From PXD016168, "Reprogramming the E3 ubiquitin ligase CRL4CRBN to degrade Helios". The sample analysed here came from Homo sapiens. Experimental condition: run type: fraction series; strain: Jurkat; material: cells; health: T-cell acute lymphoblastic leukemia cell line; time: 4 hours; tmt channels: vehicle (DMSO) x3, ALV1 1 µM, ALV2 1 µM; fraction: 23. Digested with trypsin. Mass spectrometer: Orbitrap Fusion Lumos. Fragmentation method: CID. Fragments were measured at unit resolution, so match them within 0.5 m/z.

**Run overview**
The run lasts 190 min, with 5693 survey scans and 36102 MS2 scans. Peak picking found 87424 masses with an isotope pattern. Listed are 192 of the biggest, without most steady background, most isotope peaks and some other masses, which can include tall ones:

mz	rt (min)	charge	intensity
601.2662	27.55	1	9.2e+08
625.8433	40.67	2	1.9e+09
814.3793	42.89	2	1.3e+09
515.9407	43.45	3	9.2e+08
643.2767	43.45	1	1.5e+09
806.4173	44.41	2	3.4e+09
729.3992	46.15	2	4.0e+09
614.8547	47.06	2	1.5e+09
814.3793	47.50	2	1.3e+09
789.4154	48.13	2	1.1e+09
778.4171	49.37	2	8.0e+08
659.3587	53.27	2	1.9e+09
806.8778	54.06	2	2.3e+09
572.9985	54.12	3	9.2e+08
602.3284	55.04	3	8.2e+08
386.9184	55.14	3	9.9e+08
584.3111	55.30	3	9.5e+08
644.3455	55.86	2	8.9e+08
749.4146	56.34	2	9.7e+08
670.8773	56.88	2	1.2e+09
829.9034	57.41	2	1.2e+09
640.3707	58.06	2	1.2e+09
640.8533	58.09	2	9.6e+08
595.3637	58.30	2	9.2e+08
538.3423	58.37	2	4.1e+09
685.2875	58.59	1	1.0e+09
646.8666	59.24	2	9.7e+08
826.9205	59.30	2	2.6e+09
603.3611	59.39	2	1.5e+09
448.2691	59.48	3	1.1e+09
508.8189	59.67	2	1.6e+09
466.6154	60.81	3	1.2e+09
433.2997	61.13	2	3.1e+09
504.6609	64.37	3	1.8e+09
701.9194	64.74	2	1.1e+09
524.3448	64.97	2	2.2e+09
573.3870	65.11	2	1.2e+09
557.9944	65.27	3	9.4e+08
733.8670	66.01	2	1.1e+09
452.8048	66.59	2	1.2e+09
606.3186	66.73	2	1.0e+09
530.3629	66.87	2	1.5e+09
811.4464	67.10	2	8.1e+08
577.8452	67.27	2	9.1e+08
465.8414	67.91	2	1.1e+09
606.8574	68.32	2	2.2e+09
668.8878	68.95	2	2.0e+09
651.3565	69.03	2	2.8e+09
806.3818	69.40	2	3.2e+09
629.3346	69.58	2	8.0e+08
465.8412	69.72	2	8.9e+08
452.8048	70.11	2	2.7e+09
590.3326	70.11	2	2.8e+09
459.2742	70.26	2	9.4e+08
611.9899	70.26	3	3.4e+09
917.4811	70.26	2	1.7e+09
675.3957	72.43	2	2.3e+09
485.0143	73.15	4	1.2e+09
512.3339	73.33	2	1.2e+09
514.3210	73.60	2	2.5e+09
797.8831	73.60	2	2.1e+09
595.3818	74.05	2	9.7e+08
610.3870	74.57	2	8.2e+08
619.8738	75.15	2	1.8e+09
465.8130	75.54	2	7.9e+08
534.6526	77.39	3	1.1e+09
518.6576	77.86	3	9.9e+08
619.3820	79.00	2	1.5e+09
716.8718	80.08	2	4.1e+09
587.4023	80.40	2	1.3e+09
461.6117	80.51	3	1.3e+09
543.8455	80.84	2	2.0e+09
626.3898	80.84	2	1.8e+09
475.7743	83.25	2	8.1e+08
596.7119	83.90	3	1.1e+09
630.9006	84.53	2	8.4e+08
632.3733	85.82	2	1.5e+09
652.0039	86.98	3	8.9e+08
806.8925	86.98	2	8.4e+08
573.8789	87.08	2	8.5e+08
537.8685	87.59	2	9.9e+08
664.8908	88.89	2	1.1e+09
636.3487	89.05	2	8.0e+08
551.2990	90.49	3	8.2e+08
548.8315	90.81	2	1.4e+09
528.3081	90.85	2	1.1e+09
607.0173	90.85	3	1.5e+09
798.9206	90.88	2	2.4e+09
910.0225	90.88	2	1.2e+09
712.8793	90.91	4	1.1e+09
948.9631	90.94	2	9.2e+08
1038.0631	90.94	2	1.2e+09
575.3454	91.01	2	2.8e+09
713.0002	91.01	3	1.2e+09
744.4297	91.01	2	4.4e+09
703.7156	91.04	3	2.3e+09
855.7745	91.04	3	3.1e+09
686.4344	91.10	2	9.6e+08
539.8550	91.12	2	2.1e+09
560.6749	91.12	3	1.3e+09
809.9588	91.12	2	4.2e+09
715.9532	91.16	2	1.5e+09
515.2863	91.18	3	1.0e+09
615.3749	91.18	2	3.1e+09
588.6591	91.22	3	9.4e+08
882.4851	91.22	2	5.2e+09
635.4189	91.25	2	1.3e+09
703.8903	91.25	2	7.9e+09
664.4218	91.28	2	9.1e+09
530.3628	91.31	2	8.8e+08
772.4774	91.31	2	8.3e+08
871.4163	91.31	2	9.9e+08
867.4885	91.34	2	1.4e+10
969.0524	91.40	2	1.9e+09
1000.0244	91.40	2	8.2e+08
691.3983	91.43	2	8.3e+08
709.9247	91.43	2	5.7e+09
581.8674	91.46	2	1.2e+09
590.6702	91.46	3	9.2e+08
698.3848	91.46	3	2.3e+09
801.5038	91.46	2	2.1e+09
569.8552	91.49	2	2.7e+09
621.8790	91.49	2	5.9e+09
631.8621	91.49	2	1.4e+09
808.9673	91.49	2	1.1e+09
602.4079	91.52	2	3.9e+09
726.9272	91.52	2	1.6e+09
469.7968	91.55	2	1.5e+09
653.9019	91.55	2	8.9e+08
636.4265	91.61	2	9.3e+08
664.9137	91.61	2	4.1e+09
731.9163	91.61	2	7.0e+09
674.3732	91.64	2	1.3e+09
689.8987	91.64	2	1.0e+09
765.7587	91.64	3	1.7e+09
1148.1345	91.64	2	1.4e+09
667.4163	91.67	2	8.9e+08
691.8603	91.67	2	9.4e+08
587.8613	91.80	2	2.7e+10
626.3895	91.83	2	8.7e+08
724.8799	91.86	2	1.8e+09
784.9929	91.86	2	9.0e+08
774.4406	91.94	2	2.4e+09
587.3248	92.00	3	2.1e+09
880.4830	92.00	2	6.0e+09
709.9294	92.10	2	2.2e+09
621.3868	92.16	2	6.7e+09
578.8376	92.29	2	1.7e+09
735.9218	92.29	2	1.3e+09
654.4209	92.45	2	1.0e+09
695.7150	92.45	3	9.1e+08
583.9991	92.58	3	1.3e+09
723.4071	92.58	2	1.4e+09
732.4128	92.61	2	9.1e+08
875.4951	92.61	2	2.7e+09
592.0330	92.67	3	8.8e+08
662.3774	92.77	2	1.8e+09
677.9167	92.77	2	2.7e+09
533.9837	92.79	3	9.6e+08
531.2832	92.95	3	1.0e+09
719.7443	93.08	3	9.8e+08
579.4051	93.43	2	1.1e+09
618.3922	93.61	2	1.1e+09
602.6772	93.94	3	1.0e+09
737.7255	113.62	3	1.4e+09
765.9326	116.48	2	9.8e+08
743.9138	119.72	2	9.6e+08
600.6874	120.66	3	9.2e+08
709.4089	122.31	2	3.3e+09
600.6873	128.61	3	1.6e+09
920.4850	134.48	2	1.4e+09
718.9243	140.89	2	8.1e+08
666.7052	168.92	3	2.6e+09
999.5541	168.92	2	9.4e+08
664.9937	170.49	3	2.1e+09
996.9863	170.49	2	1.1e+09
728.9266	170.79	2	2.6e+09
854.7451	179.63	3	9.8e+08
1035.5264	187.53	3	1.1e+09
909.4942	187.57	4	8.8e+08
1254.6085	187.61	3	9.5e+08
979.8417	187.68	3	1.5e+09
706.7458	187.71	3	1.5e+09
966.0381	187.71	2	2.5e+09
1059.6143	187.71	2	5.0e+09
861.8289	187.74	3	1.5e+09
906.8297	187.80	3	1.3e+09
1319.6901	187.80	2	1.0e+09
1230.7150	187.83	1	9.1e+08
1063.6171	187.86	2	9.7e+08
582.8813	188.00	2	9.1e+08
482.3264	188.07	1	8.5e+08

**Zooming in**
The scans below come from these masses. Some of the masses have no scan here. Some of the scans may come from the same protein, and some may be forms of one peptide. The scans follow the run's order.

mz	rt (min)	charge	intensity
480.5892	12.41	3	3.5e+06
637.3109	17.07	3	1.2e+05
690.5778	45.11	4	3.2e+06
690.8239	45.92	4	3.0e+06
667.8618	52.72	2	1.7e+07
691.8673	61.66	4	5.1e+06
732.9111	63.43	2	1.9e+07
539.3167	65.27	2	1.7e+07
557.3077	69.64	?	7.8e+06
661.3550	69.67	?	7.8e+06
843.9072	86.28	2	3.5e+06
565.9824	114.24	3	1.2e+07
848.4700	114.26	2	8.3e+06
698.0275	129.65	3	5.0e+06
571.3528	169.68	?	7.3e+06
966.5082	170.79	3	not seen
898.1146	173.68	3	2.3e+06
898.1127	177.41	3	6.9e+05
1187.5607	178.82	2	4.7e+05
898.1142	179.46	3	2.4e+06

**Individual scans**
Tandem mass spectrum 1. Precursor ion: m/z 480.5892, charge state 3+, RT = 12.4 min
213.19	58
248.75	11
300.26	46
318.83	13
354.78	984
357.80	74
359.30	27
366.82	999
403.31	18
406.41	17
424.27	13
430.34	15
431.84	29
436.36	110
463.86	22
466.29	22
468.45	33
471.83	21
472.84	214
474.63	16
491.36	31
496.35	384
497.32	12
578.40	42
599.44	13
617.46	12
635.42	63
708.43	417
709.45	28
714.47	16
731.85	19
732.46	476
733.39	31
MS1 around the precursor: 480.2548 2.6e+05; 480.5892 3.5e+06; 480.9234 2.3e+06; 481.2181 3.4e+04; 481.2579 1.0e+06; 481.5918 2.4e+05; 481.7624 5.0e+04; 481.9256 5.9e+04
What each peak is: {"491.36": "y2 +K[TMT6plex]D", "578.40": "y3 +S", "635.42": "y4 +G", "732.46": "y5 +P", "366.82": "y5^2", "472.84": "y7^2 +PD", "359.30": "b1 +[TMT6plex]-E", "496.35": "b2 +H", "708.43": "b4 +PD", "354.78": "b4^2", "431.84": "b6^2 +PG", "436.36": "b8^3 +SK[TMT6plex]", "357.80": "y5-18^2", "463.86": "y7-18^2", "466.29": "b7-18^2", "468.45": "a2", "497.32": "b2 iso1", "709.45": "b4 iso1", "733.39": "y5 iso1"}
Hits:
* [TMT6plex]-EHPDPGSK[TMT6plex]D: 0.99

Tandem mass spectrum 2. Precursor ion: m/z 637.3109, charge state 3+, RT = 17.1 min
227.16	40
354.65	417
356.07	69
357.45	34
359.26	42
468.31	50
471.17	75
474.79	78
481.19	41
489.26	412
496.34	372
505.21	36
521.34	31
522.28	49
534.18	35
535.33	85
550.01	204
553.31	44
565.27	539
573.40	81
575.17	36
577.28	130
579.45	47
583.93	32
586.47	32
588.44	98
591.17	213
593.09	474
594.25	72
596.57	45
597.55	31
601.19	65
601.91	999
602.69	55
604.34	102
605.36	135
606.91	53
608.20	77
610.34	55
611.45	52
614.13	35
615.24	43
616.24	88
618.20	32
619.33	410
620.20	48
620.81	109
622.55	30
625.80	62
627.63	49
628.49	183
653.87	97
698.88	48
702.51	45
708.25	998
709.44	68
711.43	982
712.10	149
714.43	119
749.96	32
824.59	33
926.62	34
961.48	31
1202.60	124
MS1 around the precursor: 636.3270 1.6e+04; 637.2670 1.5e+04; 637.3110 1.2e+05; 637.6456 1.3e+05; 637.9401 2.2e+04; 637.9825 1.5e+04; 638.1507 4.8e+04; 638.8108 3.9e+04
Relative to scan 1, the neutral mass is about 470.17 Da heavier. Recurring here: scan 1's b1, b2 and b4^2. Moved by the same mass, divided by the ion's charge: that scan's y2 to 961.48 (y6 here), y5 to 1202.60 (y9 here), y5^2 to 601.91 (y9^2 here).
What each peak is: {"489.26": "y4", "604.34": "y5 +D", "961.48": "y6 +K[TMT6plex]", "481.19": "y6^2", "553.31": "y8^2 +GS", "1202.60": "y9 +P", "601.91": "y9^2", "359.26": "b1 +[TMT6plex]-E", "496.34": "b2 +H", "354.65": "b4^2 +PD", "653.87": "b8^2", "711.43": "b9^2 +D", "824.59": "b11^2 +PE", "550.01": "b11^3", "471.17": "y4-18", "468.31": "a2", "565.27": "a3", "708.25": "b4 or y11^2"}
Hits:
* [TMT6plex]-EHPDPGSK[TMT6plex]DPEED: 0.99

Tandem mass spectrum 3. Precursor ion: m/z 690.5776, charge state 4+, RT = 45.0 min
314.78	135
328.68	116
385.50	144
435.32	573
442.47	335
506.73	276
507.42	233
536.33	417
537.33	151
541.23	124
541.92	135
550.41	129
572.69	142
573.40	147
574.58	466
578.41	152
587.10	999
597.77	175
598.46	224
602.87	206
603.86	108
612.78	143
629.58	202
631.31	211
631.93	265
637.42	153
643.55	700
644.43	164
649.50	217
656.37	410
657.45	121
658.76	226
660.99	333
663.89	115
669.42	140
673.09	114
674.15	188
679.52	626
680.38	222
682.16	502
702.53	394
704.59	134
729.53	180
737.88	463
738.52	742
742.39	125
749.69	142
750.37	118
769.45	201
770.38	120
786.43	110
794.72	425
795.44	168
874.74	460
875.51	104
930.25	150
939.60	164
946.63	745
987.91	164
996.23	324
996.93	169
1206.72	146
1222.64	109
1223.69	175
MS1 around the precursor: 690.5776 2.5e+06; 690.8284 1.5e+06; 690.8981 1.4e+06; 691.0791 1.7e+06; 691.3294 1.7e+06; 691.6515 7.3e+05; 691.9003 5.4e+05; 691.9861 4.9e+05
What each peak is: {"536.33": "y2 +C[Carbamidomethyl]K[TMT6plex]", "649.50": "y3 +I", "786.43": "y4 +H", "574.58": "y8^2", "737.88": "y11^2 +VNN", "794.72": "y12^2 +L", "874.74": "y13^2 +C[Carbamidomethyl]", "996.23": "y15^2 +NE", "656.37": "b3 +[TMT6plex]-EC[Carbamidomethyl]H", "328.68": "b3^2", "769.45": "b4 +I", "385.50": "b4^2", "442.47": "b5^2 +N", "506.73": "b6^2 +E", "587.10": "b7^2 +C[Carbamidomethyl]", "643.55": "b8^2 +L", "704.59": "b16^3", "631.31": "y9^2 or y3-18", "537.33": "y2 iso1", "657.45": "b3 iso1", "770.38": "b4 iso1"}
Hits:
* [TMT6plex]-EC[Carbamidomethyl]HINEC[Carbamidomethyl]LVNNGGC[Carbamidomethyl]SHIC[Carbamidomethyl]K[TMT6plex]: 0.99

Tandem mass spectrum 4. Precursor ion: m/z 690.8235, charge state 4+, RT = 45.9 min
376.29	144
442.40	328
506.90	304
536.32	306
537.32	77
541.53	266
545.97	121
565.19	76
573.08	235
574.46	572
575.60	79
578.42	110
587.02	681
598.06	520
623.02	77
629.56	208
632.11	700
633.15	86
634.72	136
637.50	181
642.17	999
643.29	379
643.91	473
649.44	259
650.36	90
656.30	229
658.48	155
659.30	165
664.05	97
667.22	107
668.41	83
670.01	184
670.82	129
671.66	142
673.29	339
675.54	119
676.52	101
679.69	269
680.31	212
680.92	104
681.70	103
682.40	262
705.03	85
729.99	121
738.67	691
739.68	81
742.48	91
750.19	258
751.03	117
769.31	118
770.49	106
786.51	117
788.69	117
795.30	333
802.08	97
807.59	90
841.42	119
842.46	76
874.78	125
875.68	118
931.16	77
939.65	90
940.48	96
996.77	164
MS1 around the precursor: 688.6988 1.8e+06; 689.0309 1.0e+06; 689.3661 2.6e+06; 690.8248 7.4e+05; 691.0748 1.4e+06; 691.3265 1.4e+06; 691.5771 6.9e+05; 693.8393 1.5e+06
Relative to scan 3, the neutral mass is about 0.98 Da heavier. The peaks in common include scan 3's b4, b5^2, b6^2, b7^2, y2, y3, y4 and y8^2.
What each peak is: {"376.29": "y1 +K[TMT6plex]", "536.32": "y2 +C[Carbamidomethyl]", "649.44": "y3 +I", "786.51": "y4 +H", "545.97": "y7^2 +GC[Carbamidomethyl]S", "574.46": "y8^2 +G", "632.11": "y9^2 +N[Deamidated]", "738.67": "y11^2 +VN", "795.30": "y12^2 +L", "939.65": "y14^2 +EC[Carbamidomethyl]", "996.77": "y15^2 +N", "656.30": "b3 +[TMT6plex]-EC[Carbamidomethyl]H", "769.31": "b4 +I", "442.40": "b5^2 +N", "506.90": "b6^2 +E", "587.02": "b7^2 +C[Carbamidomethyl]", "750.19": "b10^2 +LVN", "807.59": "b11^2 +N[Deamidated]", "623.02": "y9-18^2", "537.32": "y2 iso1", "650.36": "y3 iso1"}
Hits:
* [TMT6plex]-EC[Carbamidomethyl]HINEC[Carbamidomethyl]LVNN[Deamidated]GGC[Carbamidomethyl]SHIC[Carbamidomethyl]K[TMT6plex]: 0.85
* [TMT6plex]-EC[Carbamidomethyl]HINEC[Carbamidomethyl]LVN[Deamidated]NGGC[Carbamidomethyl]SHIC[Carbamidomethyl]K[TMT6plex]: 0.10
Positional isomers that this scan does not fully resolve.

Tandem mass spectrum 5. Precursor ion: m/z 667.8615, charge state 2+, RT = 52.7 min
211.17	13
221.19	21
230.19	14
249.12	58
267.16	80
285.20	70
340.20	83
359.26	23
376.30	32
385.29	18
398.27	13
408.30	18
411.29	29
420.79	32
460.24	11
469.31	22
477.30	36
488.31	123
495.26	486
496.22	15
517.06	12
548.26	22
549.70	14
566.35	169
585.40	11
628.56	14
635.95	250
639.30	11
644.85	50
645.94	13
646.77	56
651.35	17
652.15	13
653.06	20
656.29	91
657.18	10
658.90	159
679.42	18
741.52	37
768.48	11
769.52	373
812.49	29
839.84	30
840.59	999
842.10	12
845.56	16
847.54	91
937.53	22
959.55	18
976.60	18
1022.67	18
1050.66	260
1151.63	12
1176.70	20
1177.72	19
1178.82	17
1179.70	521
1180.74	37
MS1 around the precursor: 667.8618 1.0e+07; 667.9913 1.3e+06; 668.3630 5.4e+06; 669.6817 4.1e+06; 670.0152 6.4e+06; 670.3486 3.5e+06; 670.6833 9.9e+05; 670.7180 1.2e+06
What each peak is: {"285.20": "y2 +EH", "398.27": "y3 +I", "495.26": "y4 +P", "566.35": "y5 +A", "340.20": "y6^2 +I", "847.54": "y8 +PA", "359.26": "b1 +[TMT6plex]-E", "488.31": "b2 +E", "656.29": "b4 +PA", "769.52": "b5 +I", "840.59": "b6 +A", "937.53": "b7 +P", "1050.66": "b8 +I", "1179.70": "b9 +E", "267.16": "y2-18", "477.30": "y4-18", "548.26": "y5-18", "741.52": "a5", "812.49": "a6", "658.90": "precursor-18^2", "496.22": "y4 iso1", "657.18": "b4 iso1", "1180.74": "b9 iso1"}
Hits:
* [TMT6plex]-EEPAIAPIEH: 0.99

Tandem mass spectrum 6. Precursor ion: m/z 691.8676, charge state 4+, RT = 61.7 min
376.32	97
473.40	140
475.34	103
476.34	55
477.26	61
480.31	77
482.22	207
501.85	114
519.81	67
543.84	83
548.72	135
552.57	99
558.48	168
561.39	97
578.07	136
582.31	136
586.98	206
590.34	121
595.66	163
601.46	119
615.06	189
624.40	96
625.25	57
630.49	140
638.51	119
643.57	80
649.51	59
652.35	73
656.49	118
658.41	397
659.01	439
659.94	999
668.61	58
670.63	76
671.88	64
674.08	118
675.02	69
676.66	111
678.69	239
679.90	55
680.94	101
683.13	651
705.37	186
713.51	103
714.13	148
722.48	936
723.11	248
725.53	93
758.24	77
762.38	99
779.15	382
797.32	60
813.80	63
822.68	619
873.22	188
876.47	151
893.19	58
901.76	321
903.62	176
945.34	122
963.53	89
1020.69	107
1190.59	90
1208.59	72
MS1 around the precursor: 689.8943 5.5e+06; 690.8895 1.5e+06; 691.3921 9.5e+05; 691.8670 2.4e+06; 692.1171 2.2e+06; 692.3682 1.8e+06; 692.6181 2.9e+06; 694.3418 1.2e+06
What each peak is: {"376.32": "y1 +K[TMT6plex]", "475.34": "y2 +V", "638.51": "y3 +Y", "480.31": "y6^2 +PHS", "558.48": "y7^2 +R", "615.06": "y8^2 +L", "658.41": "y9^2 +S", "722.48": "y10^2 +Q", "779.15": "y11^2 +I", "519.81": "y11^3", "822.68": "y12^2 +S", "873.22": "y13^2 +T", "901.76": "y14^2 +G", "601.46": "y14^3", "630.49": "y15^3 +S", "668.61": "y16^3 +N", "477.26": "b2 +[TMT6plex]-SC[Carbamidomethyl]", "590.34": "b3 +I", "705.37": "b4 +D", "762.38": "b5 +G", "876.47": "b6 +N", "963.53": "b7 +S", "1208.59": "b10 +GTS", "903.62": "b15^2", "1020.69": "b17^2 +PH", "680.94": "b17^3", "652.35": "b11-18^2", "482.22": "y10^3 or b7^2", "725.53": "y4 or b12^2", "945.34": "y15^2 or b7-18"}
Hits:
* [TMT6plex]-SC[Carbamidomethyl]IDGNSGTSIQSLRPHSYVK[TMT6plex]: 0.99

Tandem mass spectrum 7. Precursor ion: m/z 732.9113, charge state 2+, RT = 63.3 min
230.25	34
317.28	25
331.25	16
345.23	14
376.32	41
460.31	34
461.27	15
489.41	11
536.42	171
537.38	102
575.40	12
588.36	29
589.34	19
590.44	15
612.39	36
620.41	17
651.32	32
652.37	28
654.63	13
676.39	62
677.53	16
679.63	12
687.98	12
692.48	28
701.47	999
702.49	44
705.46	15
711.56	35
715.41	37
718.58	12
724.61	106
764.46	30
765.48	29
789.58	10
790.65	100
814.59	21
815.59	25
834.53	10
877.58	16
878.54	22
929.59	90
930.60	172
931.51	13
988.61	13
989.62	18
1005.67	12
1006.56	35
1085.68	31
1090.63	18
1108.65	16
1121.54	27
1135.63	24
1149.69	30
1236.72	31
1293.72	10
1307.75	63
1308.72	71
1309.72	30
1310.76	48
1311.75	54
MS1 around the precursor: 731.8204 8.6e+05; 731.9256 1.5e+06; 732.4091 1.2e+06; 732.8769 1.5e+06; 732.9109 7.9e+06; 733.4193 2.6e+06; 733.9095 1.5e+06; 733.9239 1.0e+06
What each peak is: {"376.32": "y1 +K[TMT6plex]", "536.42": "y2 +C[Carbamidomethyl]", "651.32": "y3 +D", "764.46": "y4 +L", "460.31": "b2 +[TMT6plex]-TE", "588.36": "b3 +Q", "701.47": "b4 +L", "814.59": "b5 +L", "929.59": "b6 +D", "461.27": "b2 iso1", "702.49": "b4 iso1"}
Hits:
* [TMT6plex]-TEQLLDC[Carbamidomethyl]K[TMT6plex]: 0.99

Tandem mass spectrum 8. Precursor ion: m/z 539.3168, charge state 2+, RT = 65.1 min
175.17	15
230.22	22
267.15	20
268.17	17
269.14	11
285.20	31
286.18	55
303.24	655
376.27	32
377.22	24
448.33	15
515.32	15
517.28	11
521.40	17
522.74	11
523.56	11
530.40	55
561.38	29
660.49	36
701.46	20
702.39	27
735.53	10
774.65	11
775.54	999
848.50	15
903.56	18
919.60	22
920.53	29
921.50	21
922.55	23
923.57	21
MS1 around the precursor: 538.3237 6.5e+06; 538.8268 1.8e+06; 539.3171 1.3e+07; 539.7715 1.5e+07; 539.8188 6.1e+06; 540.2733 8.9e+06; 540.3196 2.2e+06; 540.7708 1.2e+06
What each peak is: {"175.17": "y1 +R", "303.24": "y2 +Q", "701.46": "y6", "448.33": "b2 +[TMT6plex]-FA", "561.38": "b3 +L", "660.49": "b4 +V", "775.54": "b5 +D", "903.56": "b6 +Q", "285.20": "y2-18", "286.18": "y2-17", "530.40": "precursor-18^2"}
Hits:
* [TMT6plex]-FALVDQR: 0.99

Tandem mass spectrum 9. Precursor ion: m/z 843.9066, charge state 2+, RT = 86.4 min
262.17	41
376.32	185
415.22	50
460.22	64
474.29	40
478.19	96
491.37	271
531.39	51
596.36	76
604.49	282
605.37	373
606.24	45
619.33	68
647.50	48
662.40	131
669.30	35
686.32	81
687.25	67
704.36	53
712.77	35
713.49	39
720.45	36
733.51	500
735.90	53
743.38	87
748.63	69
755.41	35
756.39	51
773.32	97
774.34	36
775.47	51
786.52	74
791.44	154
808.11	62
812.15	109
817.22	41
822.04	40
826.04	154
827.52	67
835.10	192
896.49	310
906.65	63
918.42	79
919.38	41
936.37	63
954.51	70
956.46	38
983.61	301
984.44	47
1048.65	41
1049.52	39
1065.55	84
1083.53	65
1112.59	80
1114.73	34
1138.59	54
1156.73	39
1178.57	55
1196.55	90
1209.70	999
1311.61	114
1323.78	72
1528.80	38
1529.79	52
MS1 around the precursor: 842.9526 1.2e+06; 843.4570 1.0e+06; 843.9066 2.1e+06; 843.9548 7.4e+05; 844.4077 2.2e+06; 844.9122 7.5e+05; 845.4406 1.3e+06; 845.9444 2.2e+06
What each peak is: {"376.32": "y1 +K[TMT6plex]", "491.37": "y2 +D", "604.49": "y3 +L", "733.51": "y4 +E", "896.49": "y5 +Y", "983.61": "y6 +S", "1112.59": "y7 +E", "1209.70": "y8 +P", "605.37": "y8^2", "1323.78": "y9 +N", "662.40": "y9^2", "735.90": "y10^2 +F", "478.19": "b4", "704.36": "b6 +PE", "791.44": "b7 +S", "954.51": "b8 +Y", "1083.53": "b9 +E", "1196.55": "b10 +L", "1311.61": "b11 +D", "474.29": "y2-17", "460.22": "b4-18", "686.32": "b6-18", "773.32": "b7-18", "936.37": "b8-18", "1065.55": "b9-18", "1178.57": "b10-18", "835.10": "precursor-18^2", "984.44": "y6 iso1"}
Hits:
* ESFNPESYELDK[TMT6plex]: 0.99

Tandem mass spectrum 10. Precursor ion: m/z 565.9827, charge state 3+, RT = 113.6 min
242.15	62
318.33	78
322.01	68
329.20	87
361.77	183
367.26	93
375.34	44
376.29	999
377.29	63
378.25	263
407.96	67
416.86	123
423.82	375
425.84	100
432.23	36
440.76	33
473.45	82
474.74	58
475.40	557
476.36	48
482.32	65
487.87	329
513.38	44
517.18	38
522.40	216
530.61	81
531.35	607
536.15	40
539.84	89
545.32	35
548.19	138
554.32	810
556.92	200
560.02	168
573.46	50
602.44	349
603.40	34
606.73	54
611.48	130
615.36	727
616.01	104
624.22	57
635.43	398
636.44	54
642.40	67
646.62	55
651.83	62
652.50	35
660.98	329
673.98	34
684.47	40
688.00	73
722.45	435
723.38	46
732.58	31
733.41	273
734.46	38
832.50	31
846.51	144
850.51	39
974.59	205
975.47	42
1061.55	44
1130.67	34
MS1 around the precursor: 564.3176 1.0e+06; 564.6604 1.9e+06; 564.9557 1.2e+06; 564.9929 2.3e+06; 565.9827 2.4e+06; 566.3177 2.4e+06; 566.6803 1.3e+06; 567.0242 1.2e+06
What each peak is: {"376.29": "y1 +K[TMT6plex]", "475.40": "y2 +V", "635.43": "y3 +C[Carbamidomethyl]", "318.33": "y3^2", "722.45": "y4 +S", "361.77": "y4^2", "850.51": "y5 +Q", "425.84": "y5^2", "482.32": "y6^2 +L", "684.47": "y9^2 +PFC[Carbamidomethyl]", "329.20": "b1 +[TMT6plex]-V", "573.46": "b3 +PF", "733.41": "b4 +C[Carbamidomethyl]", "367.26": "b4^2", "846.51": "b5 +L", "423.82": "b5^2", "974.59": "b6 +Q", "487.87": "b6^2", "1061.55": "b7 +S", "531.35": "b7^2", "611.48": "b8^2 +C[Carbamidomethyl]", "660.98": "b9^2 +V", "832.50": "y5-18", "416.86": "y5-18^2", "473.45": "y6-18^2", "522.40": "b7-18^2", "602.44": "b8-18^2", "651.83": "b9-18^2", "545.32": "a3", "560.02": "precursor-18^3", "377.29": "y1 iso1", "476.36": "y2 iso1", "636.44": "y3 iso1", "723.38": "y4 iso1", "734.46": "b4 iso1", "975.47": "b6 iso1"}
Hits:
* [TMT6plex]-VPFC[Carbamidomethyl]LQSC[Carbamidomethyl]VK[TMT6plex]: 0.99

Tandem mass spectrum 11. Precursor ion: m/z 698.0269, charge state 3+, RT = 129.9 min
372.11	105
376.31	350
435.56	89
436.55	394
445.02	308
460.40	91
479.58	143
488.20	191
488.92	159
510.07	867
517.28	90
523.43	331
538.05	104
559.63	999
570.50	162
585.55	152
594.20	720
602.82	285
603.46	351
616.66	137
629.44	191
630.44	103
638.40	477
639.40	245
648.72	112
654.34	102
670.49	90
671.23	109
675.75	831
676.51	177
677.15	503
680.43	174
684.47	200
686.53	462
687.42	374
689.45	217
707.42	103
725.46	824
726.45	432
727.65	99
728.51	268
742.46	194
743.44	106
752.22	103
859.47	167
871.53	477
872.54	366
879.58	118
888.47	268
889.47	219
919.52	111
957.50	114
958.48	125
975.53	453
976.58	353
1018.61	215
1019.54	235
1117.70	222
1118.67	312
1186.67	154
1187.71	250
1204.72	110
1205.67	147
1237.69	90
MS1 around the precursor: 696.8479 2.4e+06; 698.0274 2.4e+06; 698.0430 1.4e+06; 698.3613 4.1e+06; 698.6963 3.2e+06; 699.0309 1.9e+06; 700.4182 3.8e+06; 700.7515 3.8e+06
What each peak is: {"376.31": "y1 +K[TMT6plex]", "523.43": "y2 +M[Oxidation]", "638.40": "y3 +D", "725.46": "y4 +S", "888.47": "y5 +Y", "445.02": "y5^2", "975.53": "y6 +S", "538.05": "y7^2 +V", "629.44": "b4", "742.46": "b5 +I", "871.53": "b6 +E", "1018.61": "b7 +F", "510.07": "b7^2", "1117.70": "b8 +V", "559.63": "b8^2", "1204.72": "b9 +S", "684.47": "b10^2 +Y", "707.42": "y4-18", "957.50": "y6-18", "958.48": "y6-17", "1186.67": "b9-18", "675.75": "y9^2 or b10-18^2", "630.44": "b4 iso1", "639.40": "y3 iso1", "726.45": "y4 iso1", "743.44": "b5 iso1", "976.58": "y6 iso1"}
Hits:
* [TMT6plex]-NEGVIEFVSYSDM[Oxidation]K[TMT6plex]: 0.99

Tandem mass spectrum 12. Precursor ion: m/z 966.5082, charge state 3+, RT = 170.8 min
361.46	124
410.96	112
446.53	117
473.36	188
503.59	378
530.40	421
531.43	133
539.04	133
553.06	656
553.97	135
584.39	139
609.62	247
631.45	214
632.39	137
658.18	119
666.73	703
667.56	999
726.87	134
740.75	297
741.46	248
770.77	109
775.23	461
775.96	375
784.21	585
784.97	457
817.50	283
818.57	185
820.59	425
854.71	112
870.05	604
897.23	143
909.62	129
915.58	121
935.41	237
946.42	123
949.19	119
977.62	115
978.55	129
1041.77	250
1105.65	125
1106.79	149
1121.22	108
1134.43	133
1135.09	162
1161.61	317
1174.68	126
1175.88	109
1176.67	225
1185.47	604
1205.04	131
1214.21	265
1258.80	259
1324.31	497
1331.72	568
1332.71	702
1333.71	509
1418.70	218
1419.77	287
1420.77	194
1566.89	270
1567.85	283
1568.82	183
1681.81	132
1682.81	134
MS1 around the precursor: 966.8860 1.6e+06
What each peak is: {"473.36": "y2 +PK[TMT6plex]", "530.40": "y3 +G", "631.45": "y4 +T", "817.50": "y5 +W", "1105.65": "y7 +QC[Carbamidomethyl]", "1331.72": "y9 +PE", "1418.70": "y10 +S", "1214.21": "y19^2", "584.39": "b4", "361.46": "b5^2 +H", "820.59": "b6 +V", "410.96": "b6^2", "446.53": "b7^2 +A", "503.59": "b8^2 +N", "553.06": "b9^2 +V", "609.62": "b10^2 +I", "1332.71": "b11 +D", "740.75": "b12^2 +F", "1566.89": "b13 +S", "784.21": "b13^2", "897.23": "b15^2 +PE", "1134.43": "b18^2 +QC[Carbamidomethyl]W", "666.73": "b11^2 or y9^2", "977.62": "y6 or a8", "531.43": "y3 iso1", "818.57": "y5 iso1", "1333.71": "b11 iso1", "1567.85": "b13 iso1"}
Hits:
* [TMT6plex]-GPSLHVANVIDFSPEQC[Carbamidomethyl]WTGPK[TMT6plex]: 0.99

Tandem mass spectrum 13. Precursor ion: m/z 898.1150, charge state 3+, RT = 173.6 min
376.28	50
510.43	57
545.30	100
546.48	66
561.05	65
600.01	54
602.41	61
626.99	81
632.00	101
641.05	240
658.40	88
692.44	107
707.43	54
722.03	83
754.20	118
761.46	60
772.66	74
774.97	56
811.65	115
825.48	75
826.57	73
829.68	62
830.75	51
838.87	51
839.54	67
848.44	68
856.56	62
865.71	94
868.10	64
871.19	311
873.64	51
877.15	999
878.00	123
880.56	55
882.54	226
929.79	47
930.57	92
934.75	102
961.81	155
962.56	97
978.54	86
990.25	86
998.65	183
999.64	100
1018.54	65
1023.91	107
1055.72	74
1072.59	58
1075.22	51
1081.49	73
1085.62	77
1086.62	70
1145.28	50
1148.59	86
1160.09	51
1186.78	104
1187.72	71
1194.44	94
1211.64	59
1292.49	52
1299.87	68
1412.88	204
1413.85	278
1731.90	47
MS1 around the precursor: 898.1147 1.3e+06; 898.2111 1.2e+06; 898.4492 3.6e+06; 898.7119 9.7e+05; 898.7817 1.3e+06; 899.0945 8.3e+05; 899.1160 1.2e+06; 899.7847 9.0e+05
What each peak is: {"545.30": "y4", "658.40": "y5 +I", "998.65": "y9", "1186.78": "y11 +TS", "1412.88": "y13 +PE", "934.75": "y17^2", "825.48": "b5", "510.43": "b7^2 +HG", "561.05": "b8^2 +T", "641.05": "b9^2 +C[Carbamidomethyl]", "754.20": "b11^2 +PE", "961.81": "b16^2", "632.00": "b9-18^2", "999.64": "y9 iso1", "1187.72": "y11 iso1"}
Hits:
* [TMT6plex]-M[Oxidation]FGLMHGTC[Carbamidomethyl]PETSGGLLIC[Carbamidomethyl]LPR: 0.70
* [TMT6plex]-MFGLM[Oxidation]HGTC[Carbamidomethyl]PETSGGLLIC[Carbamidomethyl]LPR: 0.30
Positional isomers that this scan does not fully resolve.

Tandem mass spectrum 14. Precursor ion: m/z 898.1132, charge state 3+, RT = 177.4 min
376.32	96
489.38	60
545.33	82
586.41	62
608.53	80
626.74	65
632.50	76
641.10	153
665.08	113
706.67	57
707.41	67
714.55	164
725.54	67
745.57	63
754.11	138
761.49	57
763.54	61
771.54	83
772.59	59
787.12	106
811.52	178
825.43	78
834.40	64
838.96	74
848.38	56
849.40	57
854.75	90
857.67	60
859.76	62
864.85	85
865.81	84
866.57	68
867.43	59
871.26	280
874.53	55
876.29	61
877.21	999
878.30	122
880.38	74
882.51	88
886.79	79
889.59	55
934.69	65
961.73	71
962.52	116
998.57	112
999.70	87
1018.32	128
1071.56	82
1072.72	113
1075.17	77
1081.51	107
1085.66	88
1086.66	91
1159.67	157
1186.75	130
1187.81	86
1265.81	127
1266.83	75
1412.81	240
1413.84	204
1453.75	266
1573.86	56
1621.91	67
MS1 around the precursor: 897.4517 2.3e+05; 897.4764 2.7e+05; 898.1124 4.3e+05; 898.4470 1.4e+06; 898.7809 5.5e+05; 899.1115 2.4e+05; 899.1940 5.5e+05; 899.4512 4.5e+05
What each peak is: {"545.33": "y4", "771.54": "y6 +LI", "998.57": "y9 +GGL", "1085.66": "y10 +S", "1186.75": "y11 +T", "1412.81": "y13 +PE", "787.12": "y14^2 +C[Carbamidomethyl]", "934.69": "y17^2 +HGT", "825.43": "b5", "962.52": "b6 +H", "641.10": "b9^2 +GTC[Carbamidomethyl]", "754.11": "b11^2 +PE", "848.38": "b13^2 +TS", "876.29": "b14^2 +G", "961.73": "b16^2 +GL", "1018.32": "b17^2 +L", "838.96": "b13-18^2", "999.70": "y9 iso1", "1187.81": "y11 iso1", "1413.84": "y13 iso1"}
Hits:
* [TMT6plex]-M[Oxidation]FGLMHGTC[Carbamidomethyl]PETSGGLLIC[Carbamidomethyl]LPR: 0.65
* [TMT6plex]-MFGLM[Oxidation]HGTC[Carbamidomethyl]PETSGGLLIC[Carbamidomethyl]LPR: 0.30
Positional isomers that this scan does not fully resolve.

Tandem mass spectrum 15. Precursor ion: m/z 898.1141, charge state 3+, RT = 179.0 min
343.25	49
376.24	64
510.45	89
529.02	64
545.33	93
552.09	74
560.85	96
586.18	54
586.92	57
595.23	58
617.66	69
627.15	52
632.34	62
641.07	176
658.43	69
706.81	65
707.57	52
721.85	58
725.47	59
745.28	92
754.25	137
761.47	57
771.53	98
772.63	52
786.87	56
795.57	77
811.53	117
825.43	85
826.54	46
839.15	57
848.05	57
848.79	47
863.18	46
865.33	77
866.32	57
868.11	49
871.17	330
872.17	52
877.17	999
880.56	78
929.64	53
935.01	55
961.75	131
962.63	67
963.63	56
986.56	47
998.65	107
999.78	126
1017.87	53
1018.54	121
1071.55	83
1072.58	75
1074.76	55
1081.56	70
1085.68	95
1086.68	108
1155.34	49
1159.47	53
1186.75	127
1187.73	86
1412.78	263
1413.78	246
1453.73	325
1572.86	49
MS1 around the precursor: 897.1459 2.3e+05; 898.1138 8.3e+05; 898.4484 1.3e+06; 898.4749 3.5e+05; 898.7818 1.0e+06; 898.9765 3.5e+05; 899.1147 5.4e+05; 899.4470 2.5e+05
What each peak is: {"545.33": "y4", "771.53": "y6 +LI", "998.65": "y9 +GGL", "1085.68": "y10 +S", "1186.75": "y11 +T", "1412.78": "y13 +PE", "1572.86": "y14 +C[Carbamidomethyl]", "786.87": "y14^2", "825.43": "b5", "510.45": "b7^2 +HG", "560.85": "b8^2 +T", "641.07": "b9^2 +C[Carbamidomethyl]", "754.25": "b11^2 +PE", "848.05": "b13^2 +TS", "961.75": "b16^2 +GGL", "1074.76": "b18^2 +LI", "772.63": "y6 iso1", "826.54": "b5 iso1", "1187.73": "y11 iso1", "1413.78": "y13 iso1"}
Hits:
* [TMT6plex]-M[Oxidation]FGLMHGTC[Carbamidomethyl]PETSGGLLIC[Carbamidomethyl]LPR: 0.75
* [TMT6plex]-MFGLM[Oxidation]HGTC[Carbamidomethyl]PETSGGLLIC[Carbamidomethyl]LPR: 0.25
Positional isomers that this scan does not fully resolve.

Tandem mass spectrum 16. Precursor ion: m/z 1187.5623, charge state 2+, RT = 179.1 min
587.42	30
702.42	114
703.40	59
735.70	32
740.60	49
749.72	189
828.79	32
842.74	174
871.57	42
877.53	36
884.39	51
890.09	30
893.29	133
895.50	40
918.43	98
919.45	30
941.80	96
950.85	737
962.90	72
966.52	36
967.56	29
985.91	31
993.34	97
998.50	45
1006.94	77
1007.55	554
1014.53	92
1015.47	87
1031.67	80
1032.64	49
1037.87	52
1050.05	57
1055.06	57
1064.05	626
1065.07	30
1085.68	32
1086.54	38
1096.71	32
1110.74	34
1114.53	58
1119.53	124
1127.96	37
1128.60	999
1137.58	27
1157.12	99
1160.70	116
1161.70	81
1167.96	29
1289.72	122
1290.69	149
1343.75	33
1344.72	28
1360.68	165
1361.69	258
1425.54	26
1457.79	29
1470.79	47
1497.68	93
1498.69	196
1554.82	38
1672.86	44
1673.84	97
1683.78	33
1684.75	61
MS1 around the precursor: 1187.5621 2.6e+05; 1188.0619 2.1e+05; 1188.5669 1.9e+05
What each peak is: {"877.53": "y7", "1014.53": "y8 +H", "1085.68": "y9 +A", "1343.75": "y11 +EE", "1672.86": "y14 +SEL", "587.42": "b3 +[TMT6plex]-EVE", "702.42": "b4 +D", "918.43": "b6 +SE", "1031.67": "b7 +L", "1160.70": "b8 +E", "1289.72": "b9 +E", "1360.68": "b10 +A", "1497.68": "b11 +H", "749.72": "b11^2", "1683.78": "b12 +W", "842.74": "b12^2", "893.29": "b13^2 +T", "950.85": "b14^2 +D", "703.40": "b4 iso1", "919.45": "b6 iso1", "1032.64": "b7 iso1", "1161.70": "b8 iso1", "1344.72": "y11 iso1"}
Hits:
* [TMT6plex]-EVEDSELEEAHWTDLLET: 0.99

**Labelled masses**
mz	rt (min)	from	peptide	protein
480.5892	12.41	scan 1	[TMT6plex]-EHPDPGSK[TMT6plex]D	ASH2L
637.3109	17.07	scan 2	[TMT6plex]-EHPDPGSK[TMT6plex]DPEED	ASH2L
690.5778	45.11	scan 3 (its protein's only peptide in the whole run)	[TMT6plex]-EC[Carbamidomethyl]HINEC[Carbamidomethyl]LVNNGGC[Carbamidomethyl]SHIC[Carbamidomethyl]K[TMT6plex]	VLDLR (rests on one peptide)
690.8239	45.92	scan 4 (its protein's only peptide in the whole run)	[TMT6plex]-EC[Carbamidomethyl]HINEC[Carbamidomethyl]LVNN[Deamidated]GGC[Carbamidomethyl]SHIC[Carbamidomethyl]K[TMT6plex] (site uncertain)	VLDLR (rests on one peptide)
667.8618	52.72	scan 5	[TMT6plex]-EEPAIAPIEH	UTP14A
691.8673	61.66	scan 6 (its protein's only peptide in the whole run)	[TMT6plex]-SC[Carbamidomethyl]IDGNSGTSIQSLRPHSYVK[TMT6plex]	ABHD5 (rests on one peptide)
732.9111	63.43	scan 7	[TMT6plex]-TEQLLDC[Carbamidomethyl]K[TMT6plex]	CCDC88A
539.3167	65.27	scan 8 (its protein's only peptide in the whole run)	[TMT6plex]-FALVDQR	POGK (rests on one peptide)
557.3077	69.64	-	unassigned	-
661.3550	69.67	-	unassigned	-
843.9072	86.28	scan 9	ESFNPESYELDK[TMT6plex]	SEPHS1
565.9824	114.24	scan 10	[TMT6plex]-VPFC[Carbamidomethyl]LQSC[Carbamidomethyl]VK[TMT6plex]	GLS
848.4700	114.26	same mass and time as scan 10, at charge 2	[TMT6plex]-VPFC[Carbamidomethyl]LQSC[Carbamidomethyl]VK[TMT6plex]	GLS
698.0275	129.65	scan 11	[TMT6plex]-NEGVIEFVSYSDM[Oxidation]K[TMT6plex]	SRSF4
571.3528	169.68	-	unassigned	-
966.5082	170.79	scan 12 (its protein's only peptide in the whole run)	[TMT6plex]-GPSLHVANVIDFSPEQC[Carbamidomethyl]WTGPK[TMT6plex]	RBM41 (rests on one peptide)
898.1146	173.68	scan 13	[TMT6plex]-M[Oxidation]FGLMHGTC[Carbamidomethyl]PETSGGLLIC[Carbamidomethyl]LPR (site uncertain)	SEPHS1
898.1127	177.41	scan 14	[TMT6plex]-M[Oxidation]FGLMHGTC[Carbamidomethyl]PETSGGLLIC[Carbamidomethyl]LPR (site uncertain)	SEPHS1
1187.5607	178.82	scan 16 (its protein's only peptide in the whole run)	[TMT6plex]-EVEDSELEEAHWTDLLET	SLX1A (rests on one peptide)
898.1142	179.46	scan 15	[TMT6plex]-M[Oxidation]FGLMHGTC[Carbamidomethyl]PETSGGLLIC[Carbamidomethyl]LPR (site uncertain)	SEPHS1

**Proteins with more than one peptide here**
- Scans 1 and 2: 2 peptides of Set1/Ash2 histone methyltransferase complex subunit ASH2 (ASH2L, Q9UBL3). These scans cover residues 238-250 of its 628 residues.
- Scans 9, 13, 14 and 15: 2 peptides of Selenide, water dikinase 1 (SEPHS1, P49903). These scans cover residues 5-16 and 309-330 of its 392 residues.